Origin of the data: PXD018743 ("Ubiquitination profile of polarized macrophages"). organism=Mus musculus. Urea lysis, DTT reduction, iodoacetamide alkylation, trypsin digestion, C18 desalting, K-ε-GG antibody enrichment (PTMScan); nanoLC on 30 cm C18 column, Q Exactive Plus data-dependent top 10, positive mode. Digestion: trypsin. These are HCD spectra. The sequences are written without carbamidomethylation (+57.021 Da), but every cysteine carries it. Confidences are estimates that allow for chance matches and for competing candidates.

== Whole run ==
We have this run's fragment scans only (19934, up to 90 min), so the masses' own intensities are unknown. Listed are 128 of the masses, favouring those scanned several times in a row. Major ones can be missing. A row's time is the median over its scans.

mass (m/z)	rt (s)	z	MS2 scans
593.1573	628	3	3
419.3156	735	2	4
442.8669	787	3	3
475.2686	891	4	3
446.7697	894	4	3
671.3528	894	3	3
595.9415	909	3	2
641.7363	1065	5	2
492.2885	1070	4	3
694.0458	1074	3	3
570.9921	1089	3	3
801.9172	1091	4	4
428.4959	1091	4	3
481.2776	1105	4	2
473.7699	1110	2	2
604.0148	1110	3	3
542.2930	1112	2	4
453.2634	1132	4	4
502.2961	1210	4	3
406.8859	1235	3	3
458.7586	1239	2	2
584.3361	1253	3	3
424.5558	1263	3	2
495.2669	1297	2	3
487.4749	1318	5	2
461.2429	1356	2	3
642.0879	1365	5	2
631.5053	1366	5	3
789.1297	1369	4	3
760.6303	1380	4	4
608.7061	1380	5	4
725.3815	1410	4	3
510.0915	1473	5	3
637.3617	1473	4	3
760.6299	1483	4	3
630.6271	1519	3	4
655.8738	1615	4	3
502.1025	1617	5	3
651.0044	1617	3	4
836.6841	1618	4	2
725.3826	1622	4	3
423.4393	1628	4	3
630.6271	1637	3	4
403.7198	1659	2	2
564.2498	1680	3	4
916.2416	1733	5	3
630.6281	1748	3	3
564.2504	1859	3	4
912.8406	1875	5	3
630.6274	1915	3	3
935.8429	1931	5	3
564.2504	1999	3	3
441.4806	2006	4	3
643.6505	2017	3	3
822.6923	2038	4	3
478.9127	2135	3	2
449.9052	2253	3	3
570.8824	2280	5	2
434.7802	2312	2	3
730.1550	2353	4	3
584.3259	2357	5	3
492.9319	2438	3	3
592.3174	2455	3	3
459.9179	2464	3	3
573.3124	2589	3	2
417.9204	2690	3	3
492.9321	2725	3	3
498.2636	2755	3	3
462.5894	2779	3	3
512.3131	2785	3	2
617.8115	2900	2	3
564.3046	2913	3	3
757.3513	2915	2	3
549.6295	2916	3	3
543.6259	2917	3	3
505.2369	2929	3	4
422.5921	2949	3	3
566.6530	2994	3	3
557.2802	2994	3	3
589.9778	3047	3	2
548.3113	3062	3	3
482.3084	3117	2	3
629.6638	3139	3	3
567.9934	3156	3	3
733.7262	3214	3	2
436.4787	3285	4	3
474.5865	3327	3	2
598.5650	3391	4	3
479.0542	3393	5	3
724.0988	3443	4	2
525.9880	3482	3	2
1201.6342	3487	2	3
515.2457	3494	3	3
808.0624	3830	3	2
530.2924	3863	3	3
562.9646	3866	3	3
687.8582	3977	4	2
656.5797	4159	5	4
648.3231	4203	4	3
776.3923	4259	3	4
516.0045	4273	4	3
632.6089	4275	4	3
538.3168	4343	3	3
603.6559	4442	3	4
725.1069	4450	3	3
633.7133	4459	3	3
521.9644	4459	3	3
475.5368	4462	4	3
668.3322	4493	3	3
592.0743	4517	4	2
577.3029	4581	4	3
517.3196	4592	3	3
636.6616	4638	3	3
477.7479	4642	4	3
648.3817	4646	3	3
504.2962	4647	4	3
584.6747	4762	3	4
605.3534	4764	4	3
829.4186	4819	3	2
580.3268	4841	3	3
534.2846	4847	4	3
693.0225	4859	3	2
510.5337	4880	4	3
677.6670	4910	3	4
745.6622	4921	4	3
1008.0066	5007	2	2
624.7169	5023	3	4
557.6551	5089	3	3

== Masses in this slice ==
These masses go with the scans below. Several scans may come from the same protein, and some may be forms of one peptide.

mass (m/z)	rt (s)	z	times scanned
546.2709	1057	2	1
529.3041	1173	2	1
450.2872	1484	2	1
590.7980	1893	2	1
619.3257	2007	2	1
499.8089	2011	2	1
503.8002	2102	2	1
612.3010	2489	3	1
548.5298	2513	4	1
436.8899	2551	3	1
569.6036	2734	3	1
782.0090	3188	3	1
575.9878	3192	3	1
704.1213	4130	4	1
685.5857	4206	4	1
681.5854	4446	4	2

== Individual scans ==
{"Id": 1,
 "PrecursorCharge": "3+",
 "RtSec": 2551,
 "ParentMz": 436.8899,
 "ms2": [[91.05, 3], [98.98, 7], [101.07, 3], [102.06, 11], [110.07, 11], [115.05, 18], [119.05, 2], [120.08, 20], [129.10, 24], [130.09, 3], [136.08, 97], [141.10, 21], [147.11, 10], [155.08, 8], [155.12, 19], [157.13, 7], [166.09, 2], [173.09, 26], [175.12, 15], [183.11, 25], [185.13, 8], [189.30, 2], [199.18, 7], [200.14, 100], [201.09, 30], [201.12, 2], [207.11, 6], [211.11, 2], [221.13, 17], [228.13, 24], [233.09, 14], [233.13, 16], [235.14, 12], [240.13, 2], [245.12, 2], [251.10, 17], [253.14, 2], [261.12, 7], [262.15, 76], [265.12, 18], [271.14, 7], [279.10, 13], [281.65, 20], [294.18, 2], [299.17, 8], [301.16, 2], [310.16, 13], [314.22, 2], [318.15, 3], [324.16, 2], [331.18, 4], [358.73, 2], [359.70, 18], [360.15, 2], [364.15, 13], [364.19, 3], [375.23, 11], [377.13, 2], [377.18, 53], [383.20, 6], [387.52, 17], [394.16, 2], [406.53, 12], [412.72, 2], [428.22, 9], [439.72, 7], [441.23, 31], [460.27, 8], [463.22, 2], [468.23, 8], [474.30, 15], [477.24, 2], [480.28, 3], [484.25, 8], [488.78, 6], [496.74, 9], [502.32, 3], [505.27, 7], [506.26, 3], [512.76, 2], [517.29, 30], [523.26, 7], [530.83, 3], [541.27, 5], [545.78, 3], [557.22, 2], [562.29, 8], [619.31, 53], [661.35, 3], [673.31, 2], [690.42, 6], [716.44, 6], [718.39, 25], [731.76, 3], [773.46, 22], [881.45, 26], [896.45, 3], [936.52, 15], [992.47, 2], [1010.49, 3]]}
Leading candidate: NLAEYVK(+114.04)DSR (99%)
Protein: Nuclear RNA export factor 1 (Nxf1, Q99JX7)
Labelled peaks: 175.12 is y1, 262.15 is y2, 377.18 is y3, 619.31 is y4, 310.16 is y4^2, 718.39 is y5, 359.70 is y5^2, 881.45 is y6, 441.23 is y6^2, 1010.49 is y7, 228.13 is b2, 299.17 is b3, 245.12 is y2-NH3, 360.15 is y3-NH3, 301.16 is y4-H2O^2, 992.47 is y7-H2O, 496.74 is y7-H2O^2, 211.11 is b2-NH3, 200.14 is a2, 157.13 is internal-LA-CO, 173.09 is internal-AE-CO, 185.13 is internal-LA, 201.09 is internal-AE, 364.15 is internal-AEY, 477.24 is internal-LAEY, 505.27 is internal-YVK(+114.04), 102.06 is immonium E, 136.08 is immonium Y

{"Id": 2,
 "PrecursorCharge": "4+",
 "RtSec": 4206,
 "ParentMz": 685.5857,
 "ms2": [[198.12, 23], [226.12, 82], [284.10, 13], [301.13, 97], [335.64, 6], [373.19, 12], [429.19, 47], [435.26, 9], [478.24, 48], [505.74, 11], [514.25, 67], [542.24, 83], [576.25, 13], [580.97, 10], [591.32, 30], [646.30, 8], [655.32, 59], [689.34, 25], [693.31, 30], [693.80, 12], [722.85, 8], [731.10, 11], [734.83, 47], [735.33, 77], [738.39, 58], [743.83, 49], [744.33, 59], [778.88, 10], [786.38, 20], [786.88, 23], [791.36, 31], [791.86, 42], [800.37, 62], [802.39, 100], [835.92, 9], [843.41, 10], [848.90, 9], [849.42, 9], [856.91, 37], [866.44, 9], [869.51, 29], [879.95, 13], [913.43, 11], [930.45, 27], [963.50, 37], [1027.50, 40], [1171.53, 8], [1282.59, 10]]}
Leading candidate: YHQFIVECHGNTLLPQFLGM(+15.99)YR (99%)
Protein: Phosphatidylinositol 5-phosphate 4-kinase type-2 beta (Pip4k2b, Q80XI4)
Labelled peaks: 542.24 is y4, 655.32 is y5, 802.39 is y6, 930.45 is y7, 1027.50 is y8, 514.25 is y8^2, 301.13 is b2, 429.19 is b3, 576.25 is b4, 689.34 is b5, 693.31 is b11^2, 743.83 is b12^2, 800.37 is b13^2, 856.91 is b14^2, 478.24 is y4-CH4SO, 591.32 is y5-CH4SO, 738.39 is y6-CH4SO, 913.43 is y7-NH3, 963.50 is y8-CH4SO, 505.74 is y8-NH3^2, 734.83 is b12-H2O^2, 791.36 is b13-H2O^2, 791.86 is b13-NH3^2, 198.12 is internal-PQ-CO, 226.12 is internal-PQ, 373.19 is internal-PQF, 735.33 is b12-H2O^2 isotope, 744.33 is b12^2 isotope

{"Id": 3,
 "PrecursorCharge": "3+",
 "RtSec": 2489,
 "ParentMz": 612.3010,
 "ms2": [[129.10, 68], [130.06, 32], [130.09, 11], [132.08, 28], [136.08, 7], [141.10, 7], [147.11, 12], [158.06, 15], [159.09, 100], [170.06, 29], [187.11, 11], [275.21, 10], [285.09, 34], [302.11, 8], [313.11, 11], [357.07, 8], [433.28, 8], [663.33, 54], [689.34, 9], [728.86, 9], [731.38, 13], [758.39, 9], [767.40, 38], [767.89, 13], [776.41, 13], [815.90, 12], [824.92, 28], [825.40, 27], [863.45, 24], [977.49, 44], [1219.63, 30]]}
Leading candidate: WDGSAVK(+114.04)NSLDDSAKK (99%)
Protein: Signal peptidase complex subunit 2 (Spcs2, Q9CYN2)
Labelled peaks: 147.11 is y1, 275.21 is y2, 433.28 is y4, 663.33 is y6, 776.41 is y7, 863.45 is y8, 977.49 is y9, 1219.63 is y10, 767.40 is y14^2, 824.92 is y15^2, 302.11 is b2, 129.10 is y1-H2O, 130.09 is y1-NH3, 758.39 is y7-H2O, 815.90 is y15-H2O^2, 159.09 is immonium W

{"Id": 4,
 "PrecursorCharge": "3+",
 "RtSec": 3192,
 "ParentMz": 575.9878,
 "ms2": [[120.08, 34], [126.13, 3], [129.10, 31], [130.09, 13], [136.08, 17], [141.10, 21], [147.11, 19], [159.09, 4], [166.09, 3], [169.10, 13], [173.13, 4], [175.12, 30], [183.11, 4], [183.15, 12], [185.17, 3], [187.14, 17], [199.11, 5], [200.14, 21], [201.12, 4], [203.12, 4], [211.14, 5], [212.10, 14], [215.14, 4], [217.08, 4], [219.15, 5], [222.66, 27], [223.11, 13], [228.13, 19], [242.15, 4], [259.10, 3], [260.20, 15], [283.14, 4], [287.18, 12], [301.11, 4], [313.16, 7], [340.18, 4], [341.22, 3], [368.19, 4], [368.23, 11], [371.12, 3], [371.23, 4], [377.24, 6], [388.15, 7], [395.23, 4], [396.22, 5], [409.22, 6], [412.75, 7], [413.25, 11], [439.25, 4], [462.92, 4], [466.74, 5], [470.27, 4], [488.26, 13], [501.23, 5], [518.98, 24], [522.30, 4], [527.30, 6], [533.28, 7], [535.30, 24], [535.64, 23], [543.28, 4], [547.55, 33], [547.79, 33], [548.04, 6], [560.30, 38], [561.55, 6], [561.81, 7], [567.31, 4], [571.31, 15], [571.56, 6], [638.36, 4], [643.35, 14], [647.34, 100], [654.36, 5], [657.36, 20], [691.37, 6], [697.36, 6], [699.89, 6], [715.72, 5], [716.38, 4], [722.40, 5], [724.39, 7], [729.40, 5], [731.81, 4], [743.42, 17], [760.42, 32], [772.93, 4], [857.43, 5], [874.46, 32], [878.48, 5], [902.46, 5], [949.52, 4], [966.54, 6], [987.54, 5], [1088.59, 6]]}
Leading candidate: APNLK(+114.04)TLNLSGNELK (99%)
Protein: Nuclear RNA export factor 1 (Nxf1, Q99JX7)
Labelled peaks: 147.11 is y1, 260.20 is y2, 560.30 is y5, 647.34 is y6, 760.42 is y7, 874.46 is y8, 987.54 is y9, 1088.59 is y10, 722.40 is y12^2, 169.10 is b2, 283.14 is b3, 396.22 is b4, 638.36 is b5, 966.54 is b8, 129.10 is y1-H2O, 130.09 is y1-NH3, 371.23 is y3-H2O, 857.43 is y8-NH3, 657.36 is y11-NH3^2, 141.10 is a2, 368.23 is a4, 259.10 is internal-SGN, 301.11 is internal-GNE, 388.15 is internal-SGNE, 470.27 is internal-NLK(+114.04)

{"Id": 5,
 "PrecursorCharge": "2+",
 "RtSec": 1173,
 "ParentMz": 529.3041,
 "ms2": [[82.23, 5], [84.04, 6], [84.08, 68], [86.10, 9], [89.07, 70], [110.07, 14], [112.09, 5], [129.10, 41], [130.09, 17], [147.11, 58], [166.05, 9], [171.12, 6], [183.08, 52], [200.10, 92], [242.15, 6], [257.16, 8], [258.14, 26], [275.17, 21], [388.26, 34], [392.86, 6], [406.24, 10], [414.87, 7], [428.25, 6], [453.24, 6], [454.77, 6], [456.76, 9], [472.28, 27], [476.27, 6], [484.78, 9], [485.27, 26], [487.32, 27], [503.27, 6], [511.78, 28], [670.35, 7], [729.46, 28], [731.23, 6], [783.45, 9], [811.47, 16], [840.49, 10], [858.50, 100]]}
Leading candidate: AQEK(+114.04)VLQK (99%)
Protein: Myc box-dependent-interacting protein 1 (Bin1, O08539) (or a close relative)
Labelled peaks: 147.11 is y1, 275.17 is y2, 388.26 is y3, 487.32 is y4, 729.46 is y5, 858.50 is y6, 200.10 is b2, 670.35 is b5, 129.10 is y1-H2O, 130.09 is y1-NH3, 257.16 is y2-H2O, 258.14 is y2-NH3, 840.49 is y6-H2O, 484.78 is y7-H2O^2, 485.27 is y7-NH3^2, 183.08 is b2-NH3, 242.15 is internal-LQ, 84.04 is immonium E-H2O, 84.08 is immonium K-NH3, 86.10 is immonium L/I

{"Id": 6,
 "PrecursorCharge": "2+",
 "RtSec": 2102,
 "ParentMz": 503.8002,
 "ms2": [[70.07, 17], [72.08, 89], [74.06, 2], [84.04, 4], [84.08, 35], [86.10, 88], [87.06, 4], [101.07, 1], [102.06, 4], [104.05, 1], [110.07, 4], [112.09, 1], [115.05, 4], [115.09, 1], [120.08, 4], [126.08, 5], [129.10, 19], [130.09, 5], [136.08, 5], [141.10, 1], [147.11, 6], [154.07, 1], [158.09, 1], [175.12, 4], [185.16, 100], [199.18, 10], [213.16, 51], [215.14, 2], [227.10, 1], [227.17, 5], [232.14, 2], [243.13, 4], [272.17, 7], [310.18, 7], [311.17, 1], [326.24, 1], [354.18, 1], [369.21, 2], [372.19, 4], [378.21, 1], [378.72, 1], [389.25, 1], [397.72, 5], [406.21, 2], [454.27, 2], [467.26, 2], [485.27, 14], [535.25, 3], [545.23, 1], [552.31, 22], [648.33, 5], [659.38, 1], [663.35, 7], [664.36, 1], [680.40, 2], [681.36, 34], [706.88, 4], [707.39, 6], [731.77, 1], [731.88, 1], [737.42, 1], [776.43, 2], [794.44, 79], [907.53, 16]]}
Leading candidate: VLLEK(+114.04)YK (99%)
Protein: Signal peptidase complex subunit 2 (Spcs2, Q9CYN2)
Labelled peaks: 147.11 is y1, 310.18 is y2, 552.31 is y3, 681.36 is y4, 794.44 is y5, 397.72 is y5^2, 907.53 is y6, 454.27 is y6^2, 213.16 is b2, 326.24 is b3, 129.10 is y1-H2O, 130.09 is y1-NH3, 663.35 is y4-H2O, 776.43 is y5-H2O, 680.40 is b5-NH3, 185.16 is a2, 199.18 is internal-LL-CO, 215.14 is internal-LE-CO, 227.17 is internal-LL, 243.13 is internal-LE, 354.18 is internal-EK(+114.04)-H2O, 372.19 is internal-EK(+114.04), 378.21 is internal-K(+114.04)Y-CO, 406.21 is internal-K(+114.04)Y, 467.26 is internal-LEK(+114.04)-H2O, 485.27 is internal-LEK(+114.04), 535.25 is internal-EK(+114.04)Y, 648.33 is internal-LEK(+114.04)Y, 72.08 is immonium V, 84.04 is immonium E-H2O, 84.08 is immonium K-NH3, 86.10 is immonium L/I, 102.06 is immonium E, 136.08 is immonium Y

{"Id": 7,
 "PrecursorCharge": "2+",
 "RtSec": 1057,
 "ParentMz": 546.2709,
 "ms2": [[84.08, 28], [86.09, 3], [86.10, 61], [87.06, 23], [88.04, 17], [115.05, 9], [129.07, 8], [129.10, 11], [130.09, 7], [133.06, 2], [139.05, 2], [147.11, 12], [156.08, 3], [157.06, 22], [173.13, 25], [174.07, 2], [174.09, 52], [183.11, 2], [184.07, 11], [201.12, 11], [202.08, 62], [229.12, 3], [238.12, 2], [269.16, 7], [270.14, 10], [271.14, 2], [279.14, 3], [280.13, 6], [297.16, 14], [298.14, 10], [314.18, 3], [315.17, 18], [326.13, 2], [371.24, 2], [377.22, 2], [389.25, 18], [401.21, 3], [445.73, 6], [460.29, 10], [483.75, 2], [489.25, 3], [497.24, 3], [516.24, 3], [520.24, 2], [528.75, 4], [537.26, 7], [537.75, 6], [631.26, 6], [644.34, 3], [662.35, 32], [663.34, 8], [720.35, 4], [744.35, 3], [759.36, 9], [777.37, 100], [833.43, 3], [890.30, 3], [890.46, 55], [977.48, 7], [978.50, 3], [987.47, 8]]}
Leading candidate: NSLDDSAK(+114.04)K (99%)
Protein: Signal peptidase complex subunit 2 (Spcs2, Q9CYN2)
Labelled peaks: 147.11 is y1, 389.25 is y2, 460.29 is y3, 662.35 is y5, 777.37 is y6, 890.46 is y7, 445.73 is y7^2, 489.25 is y8^2, 202.08 is b2, 315.17 is b3, 129.10 is y1-H2O, 130.09 is y1-NH3, 371.24 is y2-H2O, 644.34 is y5-H2O, 759.36 is y6-H2O, 184.07 is b2-H2O, 297.16 is b3-H2O, 298.14 is b3-NH3, 87.06 is a1, 174.09 is a2, 537.26 is parent-H2O^2, 537.75 is parent-NH3^2, 173.13 is internal-SL-CO, 183.11 is internal-SL-H2O, 201.12 is internal-SL, 229.12 is internal-LD, 314.18 is internal-AK(+114.04), 401.21 is internal-SAK(+114.04), 516.24 is internal-DSAK(+114.04), 84.08 is immonium K-NH3, 86.10 is immonium L/I, 88.04 is immonium D

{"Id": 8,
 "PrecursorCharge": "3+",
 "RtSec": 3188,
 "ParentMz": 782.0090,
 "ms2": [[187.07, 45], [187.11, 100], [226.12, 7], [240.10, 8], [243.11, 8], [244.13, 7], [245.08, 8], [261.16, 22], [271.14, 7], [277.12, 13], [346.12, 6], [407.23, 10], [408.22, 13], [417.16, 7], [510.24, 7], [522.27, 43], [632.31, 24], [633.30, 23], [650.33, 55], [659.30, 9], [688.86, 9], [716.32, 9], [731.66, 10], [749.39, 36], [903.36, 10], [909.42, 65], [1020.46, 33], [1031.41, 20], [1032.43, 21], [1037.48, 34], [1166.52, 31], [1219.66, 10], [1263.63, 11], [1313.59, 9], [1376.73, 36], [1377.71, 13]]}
Leading candidate: ADETK(+114.04)DEQFEQCVQNFNK (99%)
Protein: Myc box-dependent-interacting protein 1 (Bin1, O08539)
Labelled peaks: 261.16 is y2, 408.22 is y3, 522.27 is y4, 650.33 is y5, 749.39 is y6, 909.42 is y7, 1037.48 is y8, 1166.52 is y9, 1313.59 is y10, 187.07 is b2, 417.16 is b4, 659.30 is b5, 903.36 is b7, 244.13 is y2-NH3, 633.30 is y5-NH3, 1020.46 is y8-NH3, 243.11 is internal-QN, 245.08 is internal-DE, 277.12 is internal-FE, 346.12 is internal-DET

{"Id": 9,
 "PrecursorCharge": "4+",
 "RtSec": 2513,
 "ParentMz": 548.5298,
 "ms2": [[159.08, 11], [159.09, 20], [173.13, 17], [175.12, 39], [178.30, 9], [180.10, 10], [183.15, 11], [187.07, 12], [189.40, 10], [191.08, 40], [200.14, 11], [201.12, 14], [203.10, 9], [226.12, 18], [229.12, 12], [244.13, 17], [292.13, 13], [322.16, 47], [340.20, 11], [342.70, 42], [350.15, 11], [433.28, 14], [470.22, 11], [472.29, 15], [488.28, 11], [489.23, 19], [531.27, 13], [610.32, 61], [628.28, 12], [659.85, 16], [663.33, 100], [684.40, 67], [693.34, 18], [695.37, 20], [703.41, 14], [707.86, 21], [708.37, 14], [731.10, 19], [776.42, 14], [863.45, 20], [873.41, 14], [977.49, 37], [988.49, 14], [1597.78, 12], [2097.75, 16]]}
Compared with scan 3, the neutral mass is about 356.21 Da heavier. The peaks in common include that scan's y4, y6, y7, y8 and y9.
Leading candidate: IDKWDGSAVK(+114.04)NSLDDSAKK (99%)
Protein: Signal peptidase complex subunit 2 (Spcs2, Q9CYN2)
Labelled peaks: 433.28 is y4, 663.33 is y6, 776.42 is y7, 863.45 is y8, 977.49 is y9, 610.32 is y10^2, 659.85 is y11^2, 695.37 is y12^2, 693.34 is y18^3, 229.12 is b2, 873.41 is b8, 531.27 is y5-NH3, 201.12 is a2, 159.09 is immonium W

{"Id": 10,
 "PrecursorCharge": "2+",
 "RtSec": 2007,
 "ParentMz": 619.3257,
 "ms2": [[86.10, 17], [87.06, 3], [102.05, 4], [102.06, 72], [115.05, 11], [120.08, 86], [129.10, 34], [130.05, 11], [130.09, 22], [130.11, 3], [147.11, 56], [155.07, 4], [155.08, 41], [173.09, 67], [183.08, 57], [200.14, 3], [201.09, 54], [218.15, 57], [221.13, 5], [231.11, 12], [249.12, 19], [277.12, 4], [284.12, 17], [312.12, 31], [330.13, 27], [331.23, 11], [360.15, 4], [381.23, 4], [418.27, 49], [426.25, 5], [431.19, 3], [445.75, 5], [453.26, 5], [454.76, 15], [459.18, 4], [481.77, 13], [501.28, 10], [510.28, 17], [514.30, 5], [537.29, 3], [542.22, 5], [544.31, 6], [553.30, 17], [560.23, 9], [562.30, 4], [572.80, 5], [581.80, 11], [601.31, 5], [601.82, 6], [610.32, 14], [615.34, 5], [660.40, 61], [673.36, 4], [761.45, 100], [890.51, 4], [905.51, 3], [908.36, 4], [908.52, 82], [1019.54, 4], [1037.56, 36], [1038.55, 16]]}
Leading candidate: EAEFTK(+114.04)SIAK (99%)
Protein: Signal peptidase complex subunit 2 (Spcs2, Q9CYN2)
Labelled peaks: 147.11 is y1, 218.15 is y2, 331.23 is y3, 418.27 is y4, 660.40 is y5, 761.45 is y6, 381.23 is y6^2, 908.52 is y7, 454.76 is y7^2, 1037.56 is y8, 201.09 is b2, 330.13 is b3, 129.10 is y1-H2O, 130.09 is y1-NH3, 200.14 is y2-H2O, 890.51 is y7-H2O, 445.75 is y7-H2O^2, 510.28 is y8-H2O^2, 183.08 is b2-H2O, 312.12 is b3-H2O, 459.18 is b4-H2O, 560.23 is b5-H2O, 102.06 is a1, 173.09 is a2, 610.32 is parent-H2O^2, 221.13 is internal-FT-CO, 231.11 is internal-FT-H2O, 249.12 is internal-FT, 277.12 is internal-EF, 514.30 is internal-K(+114.04)SIA, 544.31 is internal-TK(+114.04)SI, 86.10 is immonium L/I, 120.08 is immonium F, 130.11 is y1-H2O isotope

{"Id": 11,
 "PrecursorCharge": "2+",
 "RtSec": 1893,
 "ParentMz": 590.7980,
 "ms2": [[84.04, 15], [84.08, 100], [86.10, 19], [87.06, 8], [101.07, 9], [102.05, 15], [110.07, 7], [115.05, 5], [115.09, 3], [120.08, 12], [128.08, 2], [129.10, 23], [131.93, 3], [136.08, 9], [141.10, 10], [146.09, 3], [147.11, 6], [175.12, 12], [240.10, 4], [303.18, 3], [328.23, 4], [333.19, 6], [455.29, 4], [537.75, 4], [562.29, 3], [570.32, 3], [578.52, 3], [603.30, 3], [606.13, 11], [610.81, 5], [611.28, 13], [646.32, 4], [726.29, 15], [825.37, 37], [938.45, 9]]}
Leading candidate: K(+114.04)LVDYDSAR (80%)
Protein: Myc box-dependent-interacting protein 1 (Bin1, O08539) (or a close relative), if the peptide is right
Labelled peaks: 175.12 is y1, 333.19 is y3, 611.28 is y5, 726.29 is y6, 825.37 is y7, 938.45 is y8, 455.29 is b3, 570.32 is b4, 328.23 is a2, 86.10 is immonium L/I, 136.08 is immonium Y

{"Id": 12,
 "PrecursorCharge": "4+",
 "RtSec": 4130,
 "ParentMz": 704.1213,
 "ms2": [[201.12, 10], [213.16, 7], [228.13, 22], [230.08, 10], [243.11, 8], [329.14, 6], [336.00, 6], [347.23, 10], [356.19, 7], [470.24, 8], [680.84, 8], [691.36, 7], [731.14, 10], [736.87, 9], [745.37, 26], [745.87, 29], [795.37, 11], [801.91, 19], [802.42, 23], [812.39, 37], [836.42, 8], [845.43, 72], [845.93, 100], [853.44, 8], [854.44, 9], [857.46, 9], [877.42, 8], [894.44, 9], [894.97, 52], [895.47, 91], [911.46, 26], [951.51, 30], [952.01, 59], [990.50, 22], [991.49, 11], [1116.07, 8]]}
Leading candidate: LNQNLNDVLVSLEK(+114.04)QHGSNTFTVK with an M+1 precursor (99%)
Protein: Myc box-dependent-interacting protein 1 (Bin1, O08539)
Labelled peaks: 347.23 is y3, 853.44 is y8, 990.50 is y9, 680.84 is y11^2, 745.37 is y12^2, 801.91 is y13^2, 845.43 is y14^2, 894.97 is y15^2, 951.51 is y16^2, 228.13 is b2, 356.19 is b3, 470.24 is b4, 812.39 is b7, 911.46 is b8, 836.42 is y8-NH3, 736.87 is y12-NH3^2, 795.37 is b7-NH3, 894.44 is b8-NH3, 201.12 is internal-SL, 213.16 is internal-VL, 230.08 is internal-ND, 243.11 is internal-NQ, 329.14 is internal-NDV, 745.87 is y12^2 isotope, 802.42 is y13^2 isotope, 845.93 is y14^2 isotope, 895.47 is y15^2 isotope, 952.01 is y16^2 isotope

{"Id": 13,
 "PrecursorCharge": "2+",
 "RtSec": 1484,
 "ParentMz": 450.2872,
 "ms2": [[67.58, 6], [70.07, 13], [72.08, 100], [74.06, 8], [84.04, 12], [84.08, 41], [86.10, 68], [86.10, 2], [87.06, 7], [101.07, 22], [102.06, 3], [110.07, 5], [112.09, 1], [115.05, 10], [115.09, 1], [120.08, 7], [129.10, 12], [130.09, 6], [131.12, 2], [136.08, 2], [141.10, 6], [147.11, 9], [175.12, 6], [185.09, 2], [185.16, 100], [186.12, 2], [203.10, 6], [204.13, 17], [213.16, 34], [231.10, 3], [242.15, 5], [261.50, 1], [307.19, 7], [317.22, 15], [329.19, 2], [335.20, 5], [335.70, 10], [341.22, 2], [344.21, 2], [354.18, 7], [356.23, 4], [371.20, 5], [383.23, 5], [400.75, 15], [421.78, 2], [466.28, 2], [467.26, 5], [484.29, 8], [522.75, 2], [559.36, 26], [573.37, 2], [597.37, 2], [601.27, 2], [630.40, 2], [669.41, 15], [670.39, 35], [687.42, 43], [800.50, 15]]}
Leading candidate: VLQK(+114.04)LGK (99%)
Protein: Myc box-dependent-interacting protein 1 (Bin1, O08539) (or a close relative)
Labelled peaks: 147.11 is y1, 204.13 is y2, 317.22 is y3, 559.36 is y4, 687.42 is y5, 344.21 is y5^2, 800.50 is y6, 400.75 is y6^2, 213.16 is b2, 341.22 is b3, 129.10 is y1-H2O, 130.09 is y1-NH3, 186.12 is y2-H2O, 670.39 is y5-NH3, 335.70 is y5-NH3^2, 185.16 is a2, 242.15 is internal-LQ, 356.23 is internal-K(+114.04)L, 371.20 is internal-QK(+114.04), 484.29 is internal-LQK(+114.04), 597.37 is internal-LQK(+114.04)L, 72.08 is immonium V, 84.04 is immonium Q-NH3, 84.08 is immonium K-NH3, 86.10 is immonium L/I, 101.07 is immonium Q

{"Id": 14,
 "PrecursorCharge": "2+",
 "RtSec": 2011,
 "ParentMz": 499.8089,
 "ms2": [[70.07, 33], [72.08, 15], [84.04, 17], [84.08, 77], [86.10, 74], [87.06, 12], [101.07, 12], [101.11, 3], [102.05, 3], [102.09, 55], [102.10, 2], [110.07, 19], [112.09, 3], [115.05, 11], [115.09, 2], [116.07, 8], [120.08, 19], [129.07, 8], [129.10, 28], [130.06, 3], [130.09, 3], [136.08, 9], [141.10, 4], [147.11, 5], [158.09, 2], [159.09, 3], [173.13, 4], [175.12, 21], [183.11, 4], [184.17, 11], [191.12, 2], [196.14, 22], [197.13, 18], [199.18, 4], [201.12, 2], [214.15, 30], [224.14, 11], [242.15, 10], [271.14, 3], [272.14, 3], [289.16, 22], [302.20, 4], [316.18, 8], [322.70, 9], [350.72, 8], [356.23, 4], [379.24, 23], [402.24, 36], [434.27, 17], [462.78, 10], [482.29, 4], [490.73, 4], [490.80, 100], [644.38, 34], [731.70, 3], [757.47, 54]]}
Leading candidate: QIIK(+114.04)LNR (98%)
Protein: Mitochondrial fission factor (Mff, Q6PCP5)
Labelled peaks: 175.12 is y1, 289.16 is y2, 402.24 is y3, 644.38 is y4, 322.70 is y4^2, 757.47 is y5, 379.24 is y5^2, 242.15 is b2, 158.09 is y1-NH3, 272.14 is y2-NH3, 224.14 is b2-H2O, 101.07 is a1, 214.15 is a2, 490.80 is parent-H2O^2, 356.23 is internal-IK(+114.04), 84.04 is immonium Q-NH3, 86.10 is immonium L/I, 87.06 is immonium N, 112.09 is immonium R-NH3

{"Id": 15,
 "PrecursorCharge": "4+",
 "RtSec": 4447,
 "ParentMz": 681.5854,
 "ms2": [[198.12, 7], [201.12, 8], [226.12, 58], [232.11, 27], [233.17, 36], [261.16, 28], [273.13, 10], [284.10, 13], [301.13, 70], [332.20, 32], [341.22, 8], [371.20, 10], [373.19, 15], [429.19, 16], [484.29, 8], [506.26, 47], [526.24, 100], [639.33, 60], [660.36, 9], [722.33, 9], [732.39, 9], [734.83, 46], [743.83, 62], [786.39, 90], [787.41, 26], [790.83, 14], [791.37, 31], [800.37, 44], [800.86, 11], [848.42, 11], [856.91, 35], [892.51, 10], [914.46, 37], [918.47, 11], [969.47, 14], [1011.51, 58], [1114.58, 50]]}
Against scan 2, the neutral mass is about 16.00 Da lighter. The peaks in common include scan 2's b2, b3, b12^2, b13^2 and b14^2. Moved by the same mass: that scan's y4 to 526.24, y5 to 639.33, y6 to 786.39, y7 to 914.46, y8 to 1011.51.
Leading candidate: YHQFIVECHGNTLLPQFLGMYR (90%)
Protein: Phosphatidylinositol 5-phosphate 4-kinase type-2 beta (Pip4k2b, Q80XI4)
Labelled peaks: 526.24 is y4, 639.33 is y5, 786.39 is y6, 914.46 is y7, 1011.51 is y8, 506.26 is y8^2, 301.13 is b2, 429.19 is b3, 743.83 is b12^2, 800.37 is b13^2, 856.91 is b14^2, 969.47 is b16^2, 734.83 is b12-H2O^2, 791.37 is b13-H2O^2, 273.13 is a2, 198.12 is internal-PQ-CO, 226.12 is internal-PQ, 233.17 is internal-FI-CO, 261.16 is internal-FI, 373.19 is internal-PQF

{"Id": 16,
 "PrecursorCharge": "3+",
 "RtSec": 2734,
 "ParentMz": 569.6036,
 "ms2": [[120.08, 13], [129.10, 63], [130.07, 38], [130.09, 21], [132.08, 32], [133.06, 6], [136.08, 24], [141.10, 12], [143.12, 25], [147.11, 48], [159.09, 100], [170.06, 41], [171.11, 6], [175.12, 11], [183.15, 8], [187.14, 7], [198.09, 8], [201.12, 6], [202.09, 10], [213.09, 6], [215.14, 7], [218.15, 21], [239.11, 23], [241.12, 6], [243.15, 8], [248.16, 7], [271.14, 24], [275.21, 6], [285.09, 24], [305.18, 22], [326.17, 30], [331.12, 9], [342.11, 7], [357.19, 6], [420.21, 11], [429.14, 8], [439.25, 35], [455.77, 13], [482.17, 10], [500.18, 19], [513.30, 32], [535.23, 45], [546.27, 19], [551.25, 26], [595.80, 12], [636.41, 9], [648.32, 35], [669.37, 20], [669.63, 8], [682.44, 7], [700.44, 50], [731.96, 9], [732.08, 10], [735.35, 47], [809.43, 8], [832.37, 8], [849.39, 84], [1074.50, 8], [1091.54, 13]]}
Relative to scan 3, this peptide measures about 128.09 Da lighter. Shared peaks include that scan's y1. Moved by the same mass: that scan's y4 to 305.18 (y3 here), y6 to 535.23 (y5 here), y7 to 648.32 (y6 here), y8 to 735.35 (y7 here), y9 to 849.39 (y8 here).
Leading candidate: WDGSAVK(+114.04)NSLDDSAK (99%)
Protein: Signal peptidase complex subunit 2 (Spcs2, Q9CYN2)
Labelled peaks: 147.11 is y1, 218.15 is y2, 305.18 is y3, 420.21 is y4, 535.23 is y5, 648.32 is y6, 735.35 is y7, 849.39 is y8, 1091.54 is y9, 546.27 is y9^2, 595.80 is y10^2, 129.10 is y1-H2O, 130.09 is y1-NH3, 201.12 is y2-NH3, 832.37 is y8-NH3, 1074.50 is y9-NH3, 143.12 is internal-AV-CO, 171.11 is internal-AV, 331.12 is internal-DGSA, 357.19 is internal-K(+114.04)N, 159.09 is immonium W

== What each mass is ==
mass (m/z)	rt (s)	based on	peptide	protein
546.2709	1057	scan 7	NSLDDSAK(+114.04)K	Spcs2
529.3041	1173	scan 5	AQEK(+114.04)VLQK	Bin1 (or a close relative)
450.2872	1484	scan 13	VLQK(+114.04)LGK	Bin1 (or a close relative)
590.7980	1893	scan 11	K(+114.04)LVDYDSAR (uncertain)	Bin1 (or a close relative), if the peptide is right
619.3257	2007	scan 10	EAEFTK(+114.04)SIAK	Spcs2
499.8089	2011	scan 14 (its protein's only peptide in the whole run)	QIIK(+114.04)LNR	Mff (rests on one peptide)
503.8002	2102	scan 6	VLLEK(+114.04)YK	Spcs2
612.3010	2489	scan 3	WDGSAVK(+114.04)NSLDDSAKK	Spcs2
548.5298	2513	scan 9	IDKWDGSAVK(+114.04)NSLDDSAKK	Spcs2
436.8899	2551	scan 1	NLAEYVK(+114.04)DSR	Nxf1
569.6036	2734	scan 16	WDGSAVK(+114.04)NSLDDSAK	Spcs2
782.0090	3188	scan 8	ADETK(+114.04)DEQFEQCVQNFNK	Bin1
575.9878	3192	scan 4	APNLK(+114.04)TLNLSGNELK	Nxf1
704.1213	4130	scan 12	LNQNLNDVLVSLEK(+114.04)QHGSNTFTVK with an M+1 precursor	Bin1
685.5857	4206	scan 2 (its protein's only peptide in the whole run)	YHQFIVECHGNTLLPQFLGM(+15.99)YR	Pip4k2b (rests on one peptide)
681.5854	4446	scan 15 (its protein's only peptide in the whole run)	YHQFIVECHGNTLLPQFLGMYR	Pip4k2b (rests on one peptide)

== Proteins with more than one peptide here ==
- Scans 1 and 4: 2 peptides of Nuclear RNA export factor 1 (Nxf1, Q99JX7). These scans cover residues 289-303 and 430-439 of its 618 residues.
- Scans 3, 6, 7, 9, 10 and 16: 6 peptides of Signal peptidase complex subunit 2 (Spcs2, Q9CYN2). These scans cover residues 48-73 and 186-195 of its 226 residues.
- Scans 5, 8, 12 and 13: 4 peptides of Myc box-dependent-interacting protein 1 (Bin1, O08539). These scans cover residues 25-53 and 259-282 of its 588 residues. 2 of the peptides could also come from a close relative. Scan 11 may belong here too.